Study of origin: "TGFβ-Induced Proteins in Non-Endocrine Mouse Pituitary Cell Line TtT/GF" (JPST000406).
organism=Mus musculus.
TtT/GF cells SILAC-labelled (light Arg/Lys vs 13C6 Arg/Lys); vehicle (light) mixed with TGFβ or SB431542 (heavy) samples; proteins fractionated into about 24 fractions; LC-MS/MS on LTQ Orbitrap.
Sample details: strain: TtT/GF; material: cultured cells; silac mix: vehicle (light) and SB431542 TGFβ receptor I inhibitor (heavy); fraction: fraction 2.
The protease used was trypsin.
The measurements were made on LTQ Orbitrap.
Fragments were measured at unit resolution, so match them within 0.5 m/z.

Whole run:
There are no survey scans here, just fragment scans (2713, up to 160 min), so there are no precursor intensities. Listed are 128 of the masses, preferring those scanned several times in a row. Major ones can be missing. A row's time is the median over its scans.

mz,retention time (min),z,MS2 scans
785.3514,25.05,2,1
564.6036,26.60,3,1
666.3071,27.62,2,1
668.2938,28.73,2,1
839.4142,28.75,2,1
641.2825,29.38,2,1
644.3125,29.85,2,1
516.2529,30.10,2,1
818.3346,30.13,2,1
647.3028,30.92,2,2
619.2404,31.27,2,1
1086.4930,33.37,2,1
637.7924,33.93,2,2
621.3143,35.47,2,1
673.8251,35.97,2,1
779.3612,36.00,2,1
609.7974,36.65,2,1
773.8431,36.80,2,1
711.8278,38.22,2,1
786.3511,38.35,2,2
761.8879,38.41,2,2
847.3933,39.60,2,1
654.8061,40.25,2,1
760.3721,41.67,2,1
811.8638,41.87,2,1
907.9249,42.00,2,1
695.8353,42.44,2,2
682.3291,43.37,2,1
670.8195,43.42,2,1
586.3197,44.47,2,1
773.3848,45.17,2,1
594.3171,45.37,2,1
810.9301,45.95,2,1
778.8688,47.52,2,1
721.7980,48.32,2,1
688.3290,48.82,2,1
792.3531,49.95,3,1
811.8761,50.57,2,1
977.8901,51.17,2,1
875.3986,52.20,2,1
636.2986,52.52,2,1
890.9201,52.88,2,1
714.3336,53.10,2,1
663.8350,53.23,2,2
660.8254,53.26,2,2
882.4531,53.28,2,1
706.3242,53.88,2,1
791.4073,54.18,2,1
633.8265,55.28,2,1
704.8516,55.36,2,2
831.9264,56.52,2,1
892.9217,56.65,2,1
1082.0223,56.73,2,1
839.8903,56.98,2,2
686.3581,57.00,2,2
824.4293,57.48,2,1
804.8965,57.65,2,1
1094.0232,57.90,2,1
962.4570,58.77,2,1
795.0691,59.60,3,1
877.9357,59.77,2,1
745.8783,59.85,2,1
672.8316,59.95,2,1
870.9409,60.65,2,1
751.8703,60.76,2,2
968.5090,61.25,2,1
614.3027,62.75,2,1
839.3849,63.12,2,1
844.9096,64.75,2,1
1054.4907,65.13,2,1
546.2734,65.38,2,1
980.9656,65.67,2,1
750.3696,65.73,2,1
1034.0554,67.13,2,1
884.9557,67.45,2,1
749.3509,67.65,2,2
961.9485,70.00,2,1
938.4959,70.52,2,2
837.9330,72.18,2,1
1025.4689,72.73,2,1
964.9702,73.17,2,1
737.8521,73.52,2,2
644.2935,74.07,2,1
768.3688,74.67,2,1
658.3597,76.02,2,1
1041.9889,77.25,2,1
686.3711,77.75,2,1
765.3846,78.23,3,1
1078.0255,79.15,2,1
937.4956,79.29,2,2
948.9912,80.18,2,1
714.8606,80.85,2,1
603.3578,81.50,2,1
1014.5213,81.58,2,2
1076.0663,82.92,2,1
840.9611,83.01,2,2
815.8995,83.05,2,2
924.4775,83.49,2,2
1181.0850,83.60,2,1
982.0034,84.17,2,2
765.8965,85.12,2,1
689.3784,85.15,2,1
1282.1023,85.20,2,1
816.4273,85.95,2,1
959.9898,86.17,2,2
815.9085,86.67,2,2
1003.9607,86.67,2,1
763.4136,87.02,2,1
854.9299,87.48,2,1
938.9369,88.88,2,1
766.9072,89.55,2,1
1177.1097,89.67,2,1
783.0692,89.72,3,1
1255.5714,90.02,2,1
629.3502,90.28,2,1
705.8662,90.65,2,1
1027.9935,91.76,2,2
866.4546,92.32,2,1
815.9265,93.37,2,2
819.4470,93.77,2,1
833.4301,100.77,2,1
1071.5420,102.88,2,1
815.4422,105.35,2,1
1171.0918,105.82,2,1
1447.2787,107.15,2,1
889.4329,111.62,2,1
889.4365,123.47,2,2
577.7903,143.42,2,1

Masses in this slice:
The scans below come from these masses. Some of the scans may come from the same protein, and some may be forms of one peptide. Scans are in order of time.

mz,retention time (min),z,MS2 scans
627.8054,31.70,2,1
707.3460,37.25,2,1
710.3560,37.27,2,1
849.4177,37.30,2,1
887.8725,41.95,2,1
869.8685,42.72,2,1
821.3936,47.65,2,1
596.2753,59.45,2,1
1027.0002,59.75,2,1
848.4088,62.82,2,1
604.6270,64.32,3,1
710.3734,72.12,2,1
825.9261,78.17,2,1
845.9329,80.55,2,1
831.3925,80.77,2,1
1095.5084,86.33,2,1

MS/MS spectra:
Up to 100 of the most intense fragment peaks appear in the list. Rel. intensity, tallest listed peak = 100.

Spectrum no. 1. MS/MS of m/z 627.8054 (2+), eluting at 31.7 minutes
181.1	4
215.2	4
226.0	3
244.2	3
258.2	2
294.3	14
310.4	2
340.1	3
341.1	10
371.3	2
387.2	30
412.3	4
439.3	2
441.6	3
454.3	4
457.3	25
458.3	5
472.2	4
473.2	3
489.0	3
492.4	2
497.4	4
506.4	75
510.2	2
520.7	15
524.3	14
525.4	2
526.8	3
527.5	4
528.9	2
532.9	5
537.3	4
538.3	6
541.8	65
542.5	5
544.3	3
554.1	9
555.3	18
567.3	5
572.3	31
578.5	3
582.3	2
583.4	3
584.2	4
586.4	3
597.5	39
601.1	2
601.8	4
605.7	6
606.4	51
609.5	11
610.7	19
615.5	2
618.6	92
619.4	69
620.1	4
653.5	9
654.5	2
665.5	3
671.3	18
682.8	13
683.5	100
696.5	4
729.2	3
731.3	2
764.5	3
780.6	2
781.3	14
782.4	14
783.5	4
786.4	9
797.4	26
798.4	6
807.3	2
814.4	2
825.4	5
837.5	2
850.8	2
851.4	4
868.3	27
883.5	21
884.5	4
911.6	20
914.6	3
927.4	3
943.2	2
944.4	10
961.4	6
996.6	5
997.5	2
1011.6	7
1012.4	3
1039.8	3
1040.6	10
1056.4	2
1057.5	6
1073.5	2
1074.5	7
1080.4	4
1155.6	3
Suggested sequence: VDENNPEYLR(+6.02) [99%]
From: Alpha-adducin (Add1, Q9QYC0)
Fragment annotation: 181.1 = y1, 215.2 = b2, 294.3 = y2, 439.3 = y3-H2O, 457.3 = y3, 458.3 = b4, 520.7 = y8++, 544.3 = a5, 555.3 = b5-NH3, 572.3 = b5, 586.4 = y4, 618.6 = p-H2O++, 665.5 = y5-H2O, 683.5 = y5, 781.3 = b7-NH3, 797.4 = y6, 798.4 = b7, 911.6 = y7, 944.4 = b8-NH3, 961.4 = b8, 1040.6 = y8, 1057.5 = b9-NH3, 1074.5 = b9, 1155.6 = y9

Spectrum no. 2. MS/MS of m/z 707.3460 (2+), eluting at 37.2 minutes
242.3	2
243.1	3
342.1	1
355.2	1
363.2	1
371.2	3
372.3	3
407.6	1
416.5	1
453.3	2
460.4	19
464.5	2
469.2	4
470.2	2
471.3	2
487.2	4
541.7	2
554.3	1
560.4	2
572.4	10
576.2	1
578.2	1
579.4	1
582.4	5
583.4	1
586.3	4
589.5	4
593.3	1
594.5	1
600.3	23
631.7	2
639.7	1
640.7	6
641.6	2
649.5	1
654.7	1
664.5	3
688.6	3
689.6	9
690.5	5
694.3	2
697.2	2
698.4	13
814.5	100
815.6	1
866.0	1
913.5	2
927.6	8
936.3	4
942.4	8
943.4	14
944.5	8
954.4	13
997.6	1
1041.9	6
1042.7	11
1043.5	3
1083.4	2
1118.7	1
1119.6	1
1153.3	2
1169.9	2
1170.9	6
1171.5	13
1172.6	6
Suggested sequence: LEEDLPQEPTSR [99%]
From: Alpha-adducin (Add1, Q9QYC0)
Fragment annotation: 243.1 = b2, 460.4 = y4, 464.5 = y8++, 469.2 = b4-H2O, 487.2 = b4, 572.4 = a5 or y5-NH3, 582.4 = b5-H2O, 583.4 = b5-H2O isotope, 586.3 = y10++, 589.5 = y5, 600.3 = b5, 698.4 = p-H2O++, 814.5 = y7, 815.6 = y7 isotope, 927.6 = y8, 954.4 = b8, 1042.7 = y9, 1171.5 = y10, 1172.6 = y10 isotope

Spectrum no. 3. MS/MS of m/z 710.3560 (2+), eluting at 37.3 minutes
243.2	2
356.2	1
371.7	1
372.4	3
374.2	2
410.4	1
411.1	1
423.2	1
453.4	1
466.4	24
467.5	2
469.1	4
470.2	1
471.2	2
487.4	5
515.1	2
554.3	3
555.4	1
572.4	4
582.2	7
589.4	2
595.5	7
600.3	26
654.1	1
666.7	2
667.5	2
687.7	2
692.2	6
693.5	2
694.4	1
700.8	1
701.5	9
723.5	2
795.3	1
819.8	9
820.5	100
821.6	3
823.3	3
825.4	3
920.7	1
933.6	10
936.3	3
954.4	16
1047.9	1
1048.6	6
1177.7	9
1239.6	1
Relative to scan 2, the neutral mass is about 6.02 Da heavier. Shared peaks include that scan's b4, b5 and b8. Moved by the same mass: scan 2's y4 to 466.4, y5 to 595.5, y7 to 820.5, y8 to 933.6, y9 to 1048.6.
Suggested sequence: LEEDLPQEPTSR(+6.02) [99%]
From: Alpha-adducin (Add1, Q9QYC0)
Fragment annotation: 372.4 = b3, 466.4 = y4, 469.1 = b4-H2O, 470.2 = b4-H2O isotope, 487.4 = b4, 572.4 = a5, 589.4 = y10++, 595.5 = y5, 600.3 = b5, 701.5 = p-H2O++, 723.5 = y6, 820.5 = y7, 821.6 = y7 isotope, 825.4 = b7, 933.6 = y8, 954.4 = b8, 1048.6 = y9, 1177.7 = y10

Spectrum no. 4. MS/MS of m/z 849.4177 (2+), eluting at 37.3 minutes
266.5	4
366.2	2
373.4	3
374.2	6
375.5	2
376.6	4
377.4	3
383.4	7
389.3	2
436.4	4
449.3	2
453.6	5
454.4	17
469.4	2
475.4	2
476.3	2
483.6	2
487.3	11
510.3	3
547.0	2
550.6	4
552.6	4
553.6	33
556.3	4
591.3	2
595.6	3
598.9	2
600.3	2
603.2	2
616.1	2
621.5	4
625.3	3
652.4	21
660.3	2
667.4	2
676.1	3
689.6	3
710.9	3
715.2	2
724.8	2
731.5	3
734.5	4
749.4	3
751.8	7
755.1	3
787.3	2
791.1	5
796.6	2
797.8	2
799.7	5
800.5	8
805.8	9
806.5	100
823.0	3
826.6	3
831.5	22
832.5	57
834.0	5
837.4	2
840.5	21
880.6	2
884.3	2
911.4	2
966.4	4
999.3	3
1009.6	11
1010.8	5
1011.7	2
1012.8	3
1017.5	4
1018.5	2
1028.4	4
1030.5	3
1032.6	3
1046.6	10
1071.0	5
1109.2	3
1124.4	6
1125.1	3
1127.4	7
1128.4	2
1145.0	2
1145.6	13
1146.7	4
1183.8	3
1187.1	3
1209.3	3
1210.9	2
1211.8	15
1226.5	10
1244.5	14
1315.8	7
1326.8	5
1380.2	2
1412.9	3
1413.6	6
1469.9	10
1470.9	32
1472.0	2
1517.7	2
Suggested sequence: VQGSDSDEEVVVATTR(+6.02) [99%]
From: Valine--tRNA ligase (Vars1, Q9Z1Q9)
Fragment annotation: 383.4 = y3, 436.4 = y4-H2O, 454.4 = y4, 469.4 = b5-H2O, 487.3 = b5, 553.6 = y5, 556.3 = b6-H2O, 652.4 = y6, 734.5 = y7-NH3, 751.8 = y7, 800.5 = b8-H2O, 840.5 = p-H2O++, 880.6 = y8, 1009.6 = y9, 1046.6 = b10, 1145.6 = b11, 1146.7 = b11 isotope, 1211.8 = y11, 1226.5 = b12-H2O, 1244.5 = b12, 1315.8 = b13, 1326.8 = y12, 1470.9 = y14, 1472.0 = y14 isotope, 1517.7 = b15

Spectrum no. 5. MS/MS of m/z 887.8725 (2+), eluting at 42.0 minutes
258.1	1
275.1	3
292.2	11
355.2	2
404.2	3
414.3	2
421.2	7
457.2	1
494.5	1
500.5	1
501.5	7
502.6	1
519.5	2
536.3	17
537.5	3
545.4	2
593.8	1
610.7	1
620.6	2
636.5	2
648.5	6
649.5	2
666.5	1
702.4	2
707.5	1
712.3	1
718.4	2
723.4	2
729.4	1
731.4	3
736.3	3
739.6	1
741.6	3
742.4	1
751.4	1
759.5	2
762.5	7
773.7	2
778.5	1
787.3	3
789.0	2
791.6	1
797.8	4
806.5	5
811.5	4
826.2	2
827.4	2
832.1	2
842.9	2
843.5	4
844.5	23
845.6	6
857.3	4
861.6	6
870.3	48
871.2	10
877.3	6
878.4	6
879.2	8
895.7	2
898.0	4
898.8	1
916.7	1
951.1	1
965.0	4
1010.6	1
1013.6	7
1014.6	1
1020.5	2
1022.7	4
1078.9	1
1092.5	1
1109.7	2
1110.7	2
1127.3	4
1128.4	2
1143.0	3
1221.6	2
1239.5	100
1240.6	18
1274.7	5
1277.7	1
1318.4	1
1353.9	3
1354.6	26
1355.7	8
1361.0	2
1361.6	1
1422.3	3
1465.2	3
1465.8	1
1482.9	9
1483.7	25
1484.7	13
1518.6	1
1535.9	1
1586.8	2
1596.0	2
Suggested sequence: YQEDPEDSYFSSSSK(+6.02) [99%]
From: ADP-ribosylation factor GTPase-activating protein 3 (Arfgap3, Q9D8S3)
Fragment annotation: 275.1 = b2-NH3, 292.2 = b2, 404.2 = b3-NH3, 421.2 = b3, 501.5 = y5, 502.6 = y5 isotope, 536.3 = b4, 648.5 = y6, 649.5 = y6 isotope, 762.5 = b6, 806.5 = y14++, 811.5 = y7, 877.3 = b7, 1013.6 = y9, 1014.6 = y9 isotope, 1109.7 = b9-H2O, 1110.7 = b9-H2O isotope, 1127.3 = b9, 1128.4 = b9 isotope, 1221.6 = y11-H2O, 1239.5 = y11, 1240.6 = y11 isotope, 1274.7 = b10, 1354.6 = y12, 1355.7 = y12 isotope, 1483.7 = y13, 1484.7 = y13 isotope

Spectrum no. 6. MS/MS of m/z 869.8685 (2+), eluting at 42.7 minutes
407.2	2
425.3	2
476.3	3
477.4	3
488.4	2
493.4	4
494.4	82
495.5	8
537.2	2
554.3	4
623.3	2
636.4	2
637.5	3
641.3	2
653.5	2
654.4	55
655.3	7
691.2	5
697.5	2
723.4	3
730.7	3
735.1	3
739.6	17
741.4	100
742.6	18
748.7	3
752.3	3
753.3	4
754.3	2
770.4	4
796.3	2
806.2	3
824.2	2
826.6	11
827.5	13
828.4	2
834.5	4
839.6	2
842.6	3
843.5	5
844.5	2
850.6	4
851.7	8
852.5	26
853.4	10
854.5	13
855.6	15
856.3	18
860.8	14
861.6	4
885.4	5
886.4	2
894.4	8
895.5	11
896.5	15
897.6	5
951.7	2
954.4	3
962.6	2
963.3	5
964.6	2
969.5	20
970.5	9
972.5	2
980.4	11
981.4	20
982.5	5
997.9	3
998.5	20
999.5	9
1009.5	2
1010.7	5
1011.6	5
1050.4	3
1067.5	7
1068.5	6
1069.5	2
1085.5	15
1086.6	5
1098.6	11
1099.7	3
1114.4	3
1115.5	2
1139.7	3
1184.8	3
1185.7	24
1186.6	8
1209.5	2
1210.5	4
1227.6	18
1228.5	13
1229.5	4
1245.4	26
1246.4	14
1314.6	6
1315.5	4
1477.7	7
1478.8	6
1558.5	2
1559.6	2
Suggested sequence: FNYESEDISC(+57.02)PSER(+6.02) [99%]
From: Anoctamin-6 (Ano6, Q6P9J9)
Fragment annotation: 425.3 = b3, 494.4 = y4, 495.5 = y4 isotope, 554.3 = b4, 623.3 = b5-H2O, 636.4 = y5-H2O, 641.3 = b5, 654.4 = y5, 655.3 = y5 isotope, 723.4 = y6-H2O, 739.6 = y12++, 741.4 = y6, 742.6 = y6 isotope, 753.3 = b6-NH3, 754.3 = b6-NH3 isotope, 770.4 = b6, 854.5 = y7, 860.8 = p-H2O++, 885.4 = b7, 886.4 = b7 isotope, 969.5 = y8, 970.5 = y8 isotope, 981.4 = b8-NH3, 982.5 = b8-NH3 isotope, 998.5 = b8, 999.5 = b8 isotope, 1067.5 = b9-H2O, 1085.5 = b9, 1086.6 = b9 isotope, 1098.6 = y9, 1099.7 = y9 isotope, 1185.7 = y10, 1186.6 = y10 isotope, 1227.6 = b10-H2O, 1477.7 = y12, 1478.8 = y12 isotope

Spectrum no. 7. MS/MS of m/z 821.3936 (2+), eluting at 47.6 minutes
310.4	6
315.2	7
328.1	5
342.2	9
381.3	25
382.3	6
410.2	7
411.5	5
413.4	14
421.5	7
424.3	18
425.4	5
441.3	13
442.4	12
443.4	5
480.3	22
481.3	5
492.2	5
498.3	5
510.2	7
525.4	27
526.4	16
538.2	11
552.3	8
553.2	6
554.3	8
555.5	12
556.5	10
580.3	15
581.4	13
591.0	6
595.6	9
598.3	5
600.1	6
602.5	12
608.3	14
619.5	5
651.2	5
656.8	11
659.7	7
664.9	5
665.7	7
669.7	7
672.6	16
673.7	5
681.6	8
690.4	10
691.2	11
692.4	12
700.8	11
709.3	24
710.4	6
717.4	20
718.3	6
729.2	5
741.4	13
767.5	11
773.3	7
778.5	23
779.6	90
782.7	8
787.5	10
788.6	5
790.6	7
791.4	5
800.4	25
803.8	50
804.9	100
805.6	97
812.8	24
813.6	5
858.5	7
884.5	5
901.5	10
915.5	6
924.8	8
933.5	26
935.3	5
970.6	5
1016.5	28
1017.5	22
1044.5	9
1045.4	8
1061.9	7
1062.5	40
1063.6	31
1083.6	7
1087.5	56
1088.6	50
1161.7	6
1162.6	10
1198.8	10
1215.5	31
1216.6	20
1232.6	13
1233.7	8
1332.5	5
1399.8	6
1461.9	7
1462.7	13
Suggested sequence: IEALQADNDFTNER(+6.02) [99%]
From: Sarcolemmal membrane-associated protein (Slmap, Q3URD3)
Fragment annotation: 310.4 = y2, 424.3 = y3, 425.4 = y3 isotope, 525.4 = y4, 555.5 = b5, 608.3 = b6-H2O or y10++, 664.9 = y11++, 741.4 = b7, 787.5 = y6, 788.6 = y6 isotope, 884.5 = y7-NH3, 901.5 = y7, 970.6 = b9, 1016.5 = y8, 1017.5 = y8 isotope, 1087.5 = y9, 1215.5 = y10, 1216.6 = y10 isotope, 1399.8 = y12

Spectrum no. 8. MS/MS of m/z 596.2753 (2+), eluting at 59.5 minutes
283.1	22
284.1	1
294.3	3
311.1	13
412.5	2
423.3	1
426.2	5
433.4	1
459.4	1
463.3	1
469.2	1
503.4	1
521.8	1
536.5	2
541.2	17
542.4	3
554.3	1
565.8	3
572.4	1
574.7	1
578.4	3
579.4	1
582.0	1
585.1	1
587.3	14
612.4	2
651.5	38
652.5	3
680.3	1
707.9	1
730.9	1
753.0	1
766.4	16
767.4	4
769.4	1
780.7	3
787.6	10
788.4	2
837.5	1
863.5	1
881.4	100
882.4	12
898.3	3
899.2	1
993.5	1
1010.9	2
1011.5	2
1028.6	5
Suggested sequence: YFDDPMELR(+6.02) [99%]
From: ADP-ribosylation factor GTPase-activating protein 3 (Arfgap3, Q9D8S3)
Fragment annotation: 283.1 = a2, 294.3 = y2, 311.1 = b2, 426.2 = b3, 536.5 = y4-H2O, 541.2 = b4, 542.4 = b4 isotope, 587.3 = p-H2O++, 651.5 = y5, 652.5 = y5 isotope, 766.4 = y6, 767.4 = y6 isotope, 881.4 = y7, 882.4 = y7 isotope, 898.3 = b7, 899.2 = b7 isotope, 1028.6 = y8

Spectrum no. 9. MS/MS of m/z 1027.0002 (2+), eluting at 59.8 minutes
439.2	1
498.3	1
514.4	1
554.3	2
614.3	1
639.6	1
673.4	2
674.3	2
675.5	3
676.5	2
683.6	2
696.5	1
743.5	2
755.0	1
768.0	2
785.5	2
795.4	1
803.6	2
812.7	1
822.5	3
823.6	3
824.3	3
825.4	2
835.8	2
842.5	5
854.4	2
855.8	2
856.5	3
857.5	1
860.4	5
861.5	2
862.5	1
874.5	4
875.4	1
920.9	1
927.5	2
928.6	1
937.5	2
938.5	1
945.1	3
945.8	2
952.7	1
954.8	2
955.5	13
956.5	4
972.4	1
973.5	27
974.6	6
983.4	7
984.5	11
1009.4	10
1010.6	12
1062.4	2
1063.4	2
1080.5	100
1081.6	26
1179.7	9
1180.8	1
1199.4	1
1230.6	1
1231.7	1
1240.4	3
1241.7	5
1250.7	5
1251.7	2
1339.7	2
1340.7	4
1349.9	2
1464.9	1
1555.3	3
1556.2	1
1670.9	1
Suggested sequence: LSGISMDVAVPENTGQDSAR(+6.02) [90%]
From: Basement membrane-specific heparan sulfate proteoglycan core protein (Hspg2, Q05793)
Fragment annotation: 675.5 = y13++, 856.5 = b9-H2O, 857.5 = b9-H2O isotope, 874.5 = b9, 875.4 = b9 isotope, 955.5 = b10-H2O, 973.5 = b10, 974.6 = b10 isotope, 983.4 = y9, 1080.5 = y10, 1081.6 = y10 isotope, 1179.7 = y11, 1180.8 = y11 isotope, 1250.7 = y12, 1251.7 = y12 isotope

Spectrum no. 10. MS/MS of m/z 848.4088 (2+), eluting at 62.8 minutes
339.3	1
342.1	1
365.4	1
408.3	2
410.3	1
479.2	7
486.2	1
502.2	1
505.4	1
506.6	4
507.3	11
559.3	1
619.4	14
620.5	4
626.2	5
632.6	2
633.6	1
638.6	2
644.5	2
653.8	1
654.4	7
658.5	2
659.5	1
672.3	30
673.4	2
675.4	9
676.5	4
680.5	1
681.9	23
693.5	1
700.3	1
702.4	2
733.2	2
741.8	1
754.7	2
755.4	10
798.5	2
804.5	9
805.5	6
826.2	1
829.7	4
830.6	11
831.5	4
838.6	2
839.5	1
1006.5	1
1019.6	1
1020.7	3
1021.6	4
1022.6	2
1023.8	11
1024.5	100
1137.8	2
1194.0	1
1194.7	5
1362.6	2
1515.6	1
Suggested sequence: ADFPAGIPEC(+57.02)GTDALR(+6.02) [99%]
From: Valine--tRNA ligase (Vars1, Q9Z1Q9)
Fragment annotation: 644.5 = a7, 654.4 = b7-H2O, 672.3 = b7, 673.4 = b7 isotope, 681.9 = y13++, 755.4 = y14++, 1024.5 = y9, 1137.8 = y10, 1194.7 = y11

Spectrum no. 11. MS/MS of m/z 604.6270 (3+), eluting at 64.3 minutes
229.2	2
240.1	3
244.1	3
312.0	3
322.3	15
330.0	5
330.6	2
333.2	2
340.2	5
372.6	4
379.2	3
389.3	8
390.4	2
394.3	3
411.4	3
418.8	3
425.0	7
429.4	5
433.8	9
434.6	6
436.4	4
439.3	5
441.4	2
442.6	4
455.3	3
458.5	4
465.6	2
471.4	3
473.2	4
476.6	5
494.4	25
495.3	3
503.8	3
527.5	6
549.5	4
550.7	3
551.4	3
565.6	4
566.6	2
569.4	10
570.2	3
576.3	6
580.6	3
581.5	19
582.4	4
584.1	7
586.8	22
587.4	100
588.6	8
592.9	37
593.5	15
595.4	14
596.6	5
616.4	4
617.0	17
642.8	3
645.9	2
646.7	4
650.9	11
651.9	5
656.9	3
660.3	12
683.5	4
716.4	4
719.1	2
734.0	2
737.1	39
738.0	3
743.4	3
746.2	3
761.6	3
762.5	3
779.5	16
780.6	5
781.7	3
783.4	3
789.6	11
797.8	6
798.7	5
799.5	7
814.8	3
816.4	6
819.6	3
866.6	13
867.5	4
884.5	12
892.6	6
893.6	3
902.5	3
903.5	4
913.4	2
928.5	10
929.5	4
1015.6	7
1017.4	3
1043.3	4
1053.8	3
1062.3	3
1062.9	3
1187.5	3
Suggested sequence: TDLEKDIISDTSGDFR [40%]; else THTGEK(+6.02)PYAC(+57.02)K(+6.02)EC(+57.02)GR(+6.02) [15%]
From: Annexin A2 (Anxa2, P07356), if the peptide is right
Fragment annotation for the first candidate: 322.3 = y2, 433.8 = y8-H2O++, 494.4 = y4, 495.3 = y4 isotope, 569.4 = b5-H2O, 581.5 = y5, 582.4 = y5 isotope, 587.4 = b5, 650.9 = b12-H2O++, 737.1 = b14-H2O++, 779.5 = y7-H2O, 780.6 = y7-H2O isotope, 789.6 = y14-H2O++, 884.5 = y8, 1015.6 = b9

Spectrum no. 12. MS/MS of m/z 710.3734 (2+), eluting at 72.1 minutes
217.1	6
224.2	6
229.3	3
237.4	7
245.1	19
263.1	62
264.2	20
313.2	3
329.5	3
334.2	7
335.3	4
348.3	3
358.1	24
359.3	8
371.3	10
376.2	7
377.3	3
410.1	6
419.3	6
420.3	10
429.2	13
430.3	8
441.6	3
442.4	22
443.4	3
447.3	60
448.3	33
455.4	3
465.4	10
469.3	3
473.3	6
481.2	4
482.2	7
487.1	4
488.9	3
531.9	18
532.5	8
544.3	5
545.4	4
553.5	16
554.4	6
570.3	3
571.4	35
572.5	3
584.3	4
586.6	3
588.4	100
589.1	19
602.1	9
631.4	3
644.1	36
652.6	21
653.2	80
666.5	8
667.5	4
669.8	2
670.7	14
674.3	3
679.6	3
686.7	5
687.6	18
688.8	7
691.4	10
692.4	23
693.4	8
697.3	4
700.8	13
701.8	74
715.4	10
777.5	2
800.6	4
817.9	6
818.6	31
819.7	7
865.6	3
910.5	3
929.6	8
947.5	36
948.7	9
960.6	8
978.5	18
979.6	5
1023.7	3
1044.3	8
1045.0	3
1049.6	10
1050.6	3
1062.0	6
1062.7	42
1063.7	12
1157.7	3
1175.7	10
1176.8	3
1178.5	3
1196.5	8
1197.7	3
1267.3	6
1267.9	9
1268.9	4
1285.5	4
Suggested sequence: DELDELK(+6.02)EAFAK(+6.02) [99%]
From: Plastin-3 (Pls3, Q99K51)
Fragment annotation: 217.1 = a2, 224.2 = y2, 245.1 = b2, 358.1 = b3, 359.3 = b3 isotope, 371.3 = y3, 442.4 = y4, 443.4 = y4 isotope, 465.4 = y8-H2O++, 473.3 = b4, 531.9 = y9++, 571.4 = y5, 572.5 = y5 isotope, 584.3 = b5-H2O, 588.4 = y10++, 602.1 = b5, 644.1 = y11-H2O++, 653.2 = y11++, 701.8 = p-H2O++, 715.4 = b6, 800.6 = y7-H2O, 818.6 = y7, 819.7 = y7 isotope, 929.6 = y8-H2O, 947.5 = y8, 960.6 = b8-H2O, 978.5 = b8, 979.6 = b8 isotope, 1049.6 = b9, 1050.6 = b9 isotope, 1062.7 = y9, 1063.7 = y9 isotope, 1157.7 = y10-H2O, 1175.7 = y10, 1176.8 = y10 isotope, 1196.5 = b10, 1197.7 = b10 isotope, 1267.9 = b11, 1268.9 = b11 isotope

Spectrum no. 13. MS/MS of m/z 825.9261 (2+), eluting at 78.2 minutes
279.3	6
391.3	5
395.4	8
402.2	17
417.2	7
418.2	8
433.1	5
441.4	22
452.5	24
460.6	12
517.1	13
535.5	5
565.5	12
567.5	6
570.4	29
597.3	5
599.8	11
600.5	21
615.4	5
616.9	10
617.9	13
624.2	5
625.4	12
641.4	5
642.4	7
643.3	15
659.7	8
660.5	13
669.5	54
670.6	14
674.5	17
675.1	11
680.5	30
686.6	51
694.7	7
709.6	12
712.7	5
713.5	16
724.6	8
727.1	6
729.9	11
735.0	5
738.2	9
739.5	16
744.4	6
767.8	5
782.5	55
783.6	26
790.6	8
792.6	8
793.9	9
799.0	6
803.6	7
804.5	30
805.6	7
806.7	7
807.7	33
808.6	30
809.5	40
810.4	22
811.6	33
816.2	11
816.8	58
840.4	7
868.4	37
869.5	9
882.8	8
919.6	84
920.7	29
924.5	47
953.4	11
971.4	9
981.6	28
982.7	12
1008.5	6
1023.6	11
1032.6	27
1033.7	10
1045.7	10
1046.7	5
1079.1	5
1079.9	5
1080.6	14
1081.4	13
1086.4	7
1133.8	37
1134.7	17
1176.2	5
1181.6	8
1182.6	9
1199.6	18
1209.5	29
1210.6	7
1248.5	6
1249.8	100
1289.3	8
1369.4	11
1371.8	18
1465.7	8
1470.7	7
Suggested sequence: GQDTPEVLMDIGLTR(+6.02) [99%]
From: Tyrosine-protein kinase receptor UFO (Axl, Q00993)
Fragment annotation: 395.4 = y3, 402.2 = b4, 452.5 = y4, 565.5 = y5, 600.5 = a6, 625.4 = y11++, 680.5 = y6, 811.6 = y7, 816.8 = p-H2O++, 840.4 = b8, 924.5 = y8, 953.4 = b9-H2O, 971.4 = b9, 1023.6 = y9, 1086.4 = b10, 1181.6 = b11-H2O, 1182.6 = b11-NH3, 1199.6 = b11, 1249.8 = y11, 1465.7 = y13, 1470.7 = b14

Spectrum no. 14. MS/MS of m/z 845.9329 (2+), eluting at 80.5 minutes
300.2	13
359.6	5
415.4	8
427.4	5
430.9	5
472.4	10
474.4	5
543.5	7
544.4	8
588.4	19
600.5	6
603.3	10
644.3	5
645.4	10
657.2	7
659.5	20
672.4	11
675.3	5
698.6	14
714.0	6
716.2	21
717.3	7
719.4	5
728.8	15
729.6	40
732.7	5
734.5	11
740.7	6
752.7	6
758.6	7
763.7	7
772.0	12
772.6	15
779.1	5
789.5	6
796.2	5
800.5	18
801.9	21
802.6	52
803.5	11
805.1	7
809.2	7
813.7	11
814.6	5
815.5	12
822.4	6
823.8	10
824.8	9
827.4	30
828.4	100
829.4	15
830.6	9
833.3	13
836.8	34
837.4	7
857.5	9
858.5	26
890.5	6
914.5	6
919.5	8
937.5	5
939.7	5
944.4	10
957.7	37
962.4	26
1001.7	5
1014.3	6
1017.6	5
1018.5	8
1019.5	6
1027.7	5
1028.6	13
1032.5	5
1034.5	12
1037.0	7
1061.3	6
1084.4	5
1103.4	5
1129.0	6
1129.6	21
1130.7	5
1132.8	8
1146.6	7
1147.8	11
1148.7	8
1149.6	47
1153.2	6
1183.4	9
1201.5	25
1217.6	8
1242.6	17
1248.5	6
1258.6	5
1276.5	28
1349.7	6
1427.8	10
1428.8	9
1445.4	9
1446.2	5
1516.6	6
Suggested sequence: EGYVLTAVEGTVGDFK(+6.02) [99%]
From: BOS complex subunit NOMO1 (Nomo1, Q6GQT9)
Fragment annotation: 300.2 = y2, 415.4 = y3, 472.4 = y4, 544.4 = b5-H2O, 645.4 = b6-H2O, 672.4 = y6, 729.6 = y7, 734.5 = b7, 815.5 = b8-H2O, 833.3 = b8, 836.8 = p-H2O++, 858.5 = y8, 944.4 = b9-H2O, 957.7 = y9, 962.4 = b9, 1028.6 = y10, 1129.6 = y11, 1130.7 = y11 isotope, 1201.5 = b12-H2O, 1242.6 = y12, 1258.6 = b13-H2O, 1276.5 = b13

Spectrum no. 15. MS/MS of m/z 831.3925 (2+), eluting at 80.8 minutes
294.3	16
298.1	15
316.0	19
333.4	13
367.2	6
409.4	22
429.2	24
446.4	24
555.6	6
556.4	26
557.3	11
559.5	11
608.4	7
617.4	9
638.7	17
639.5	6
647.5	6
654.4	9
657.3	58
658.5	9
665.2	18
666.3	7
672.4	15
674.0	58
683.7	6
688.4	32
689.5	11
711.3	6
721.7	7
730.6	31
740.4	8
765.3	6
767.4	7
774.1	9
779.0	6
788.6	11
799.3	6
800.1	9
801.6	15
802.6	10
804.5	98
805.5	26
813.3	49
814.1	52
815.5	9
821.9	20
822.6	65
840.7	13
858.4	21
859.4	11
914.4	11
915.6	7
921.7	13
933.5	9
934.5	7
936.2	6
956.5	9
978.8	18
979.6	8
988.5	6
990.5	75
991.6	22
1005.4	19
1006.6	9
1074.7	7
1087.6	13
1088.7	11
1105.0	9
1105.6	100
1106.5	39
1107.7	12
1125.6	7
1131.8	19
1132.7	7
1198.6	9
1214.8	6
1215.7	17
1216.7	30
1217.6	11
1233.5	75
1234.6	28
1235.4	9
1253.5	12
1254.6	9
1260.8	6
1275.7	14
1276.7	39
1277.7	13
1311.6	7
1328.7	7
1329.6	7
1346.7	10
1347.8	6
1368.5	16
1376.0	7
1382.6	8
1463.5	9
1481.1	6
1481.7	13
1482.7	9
Suggested sequence: DSLLQDGEFTM(+15.99)DLR(+6.02) [99%]
From: Profilin-1 (Pfn1, P62962)
Fragment annotation: 294.3 = y2, 298.1 = b3-H2O, 316.0 = b3, 409.4 = y3, 429.2 = b4, 556.4 = y4, 608.4 = y10-H2O++, 617.4 = y10++, 654.4 = b6-H2O, 657.3 = y5, 658.5 = y5 isotope, 672.4 = b6, 674.0 = y11++, 711.3 = b7-H2O, 730.6 = y12++, 774.1 = y13++, 804.5 = y6, 805.5 = y6 isotope, 822.6 = p-H2O++, 858.4 = b8, 859.4 = b8 isotope, 933.5 = y7, 988.5 = b9-NH3, 990.5 = y8, 991.6 = y8 isotope, 1005.4 = b9, 1006.6 = b9 isotope, 1105.6 = y9, 1233.5 = y10, 1234.6 = y10 isotope, 1253.5 = b11, 1254.6 = b11 isotope, 1328.7 = y11-H2O, 1346.7 = y11, 1347.8 = y11 isotope, 1368.5 = b12, 1463.5 = b13-H2O, 1481.7 = b13, 1482.7 = b13 isotope

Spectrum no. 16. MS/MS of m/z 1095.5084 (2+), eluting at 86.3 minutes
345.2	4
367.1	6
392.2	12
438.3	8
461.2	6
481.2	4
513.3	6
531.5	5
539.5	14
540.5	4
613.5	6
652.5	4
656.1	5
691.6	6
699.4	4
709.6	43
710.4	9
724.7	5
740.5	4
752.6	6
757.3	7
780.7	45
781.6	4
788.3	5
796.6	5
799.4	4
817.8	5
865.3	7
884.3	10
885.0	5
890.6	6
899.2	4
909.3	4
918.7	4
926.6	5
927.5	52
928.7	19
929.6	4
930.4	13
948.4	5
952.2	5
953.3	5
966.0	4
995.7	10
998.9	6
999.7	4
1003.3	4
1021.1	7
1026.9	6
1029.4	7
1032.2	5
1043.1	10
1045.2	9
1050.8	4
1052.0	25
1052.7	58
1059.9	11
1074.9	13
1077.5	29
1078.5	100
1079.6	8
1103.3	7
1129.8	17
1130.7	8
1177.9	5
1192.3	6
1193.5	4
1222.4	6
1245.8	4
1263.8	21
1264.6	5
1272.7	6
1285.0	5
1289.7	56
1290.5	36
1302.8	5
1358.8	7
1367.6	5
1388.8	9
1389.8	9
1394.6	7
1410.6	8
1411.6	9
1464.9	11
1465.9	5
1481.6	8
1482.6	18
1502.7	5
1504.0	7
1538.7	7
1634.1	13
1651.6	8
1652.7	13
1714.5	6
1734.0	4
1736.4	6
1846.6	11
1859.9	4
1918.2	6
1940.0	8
Suggested sequence: IC(+57.02)ALDDNVC(+57.02)MAFAGLTADAR(+6.02) [99%]
From: Proteasome subunit alpha type-7 (Psma7, Q9Z2U0)
Fragment annotation: 345.2 = b3, 438.3 = y4, 539.5 = y5, 540.5 = y5 isotope, 652.5 = y6, 691.6 = y7-H2O, 709.6 = y7, 710.4 = y7 isotope, 780.7 = y8, 781.6 = y8 isotope, 927.5 = y9, 928.7 = y9 isotope, 998.9 = y10, 999.7 = y10 isotope, 1129.8 = y11, 1130.7 = y11 isotope, 1245.8 = b11-H2O, 1263.8 = b11, 1272.7 = y12-NH3, 1289.7 = y12, 1290.5 = y12 isotope, 1388.8 = y13, 1389.8 = y13 isotope, 1410.6 = b12, 1464.9 = b13-NH3, 1465.9 = b13-NH3 isotope, 1481.6 = b13, 1538.7 = b14

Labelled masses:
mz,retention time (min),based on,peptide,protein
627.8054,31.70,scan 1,VDENNPEYLR(+6.02),Add1
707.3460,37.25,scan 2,LEEDLPQEPTSR,Add1
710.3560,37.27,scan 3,LEEDLPQEPTSR(+6.02),Add1
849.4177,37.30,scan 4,VQGSDSDEEVVVATTR(+6.02),Vars1
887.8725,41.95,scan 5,YQEDPEDSYFSSSSK(+6.02),Arfgap3
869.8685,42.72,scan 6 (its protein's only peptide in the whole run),FNYESEDISC(+57.02)PSER(+6.02),Ano6 (rests on one peptide)
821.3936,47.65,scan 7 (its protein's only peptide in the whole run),IEALQADNDFTNER(+6.02),Slmap (rests on one peptide)
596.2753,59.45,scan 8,YFDDPMELR(+6.02),Arfgap3
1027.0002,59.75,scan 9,LSGISMDVAVPENTGQDSAR(+6.02),Hspg2
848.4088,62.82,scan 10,ADFPAGIPEC(+57.02)GTDALR(+6.02),Vars1
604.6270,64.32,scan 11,TDLEKDIISDTSGDFR (only a guess),"Anxa2, if the peptide is right"
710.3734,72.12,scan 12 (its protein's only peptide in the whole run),DELDELK(+6.02)EAFAK(+6.02),Pls3 (rests on one peptide)
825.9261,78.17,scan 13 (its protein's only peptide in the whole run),GQDTPEVLMDIGLTR(+6.02),Axl (rests on one peptide)
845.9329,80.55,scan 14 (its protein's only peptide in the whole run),EGYVLTAVEGTVGDFK(+6.02),Nomo1 (rests on one peptide)
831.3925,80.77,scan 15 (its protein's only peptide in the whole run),DSLLQDGEFTM(+15.99)DLR(+6.02),Pfn1 (rests on one peptide)
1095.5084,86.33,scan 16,IC(+57.02)ALDDNVC(+57.02)MAFAGLTADAR(+6.02),Psma7

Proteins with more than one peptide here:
- Scans 1, 2 and 3: 2 peptides of Alpha-adducin (Add1, Q9QYC0). These scans cover residues 28-37 and 618-629 of its 735 residues.
- Scans 4 and 10: 2 peptides of Valine--tRNA ligase (Vars1, Q9Z1Q9). These scans cover residues 521-536 and 907-922 of its 1263 residues.
- Scans 5 and 8: 2 peptides of ADP-ribosylation factor GTPase-activating protein 3 (Arfgap3, Q9D8S3). These scans cover residues 341-355 and 363-371 of its 523 residues.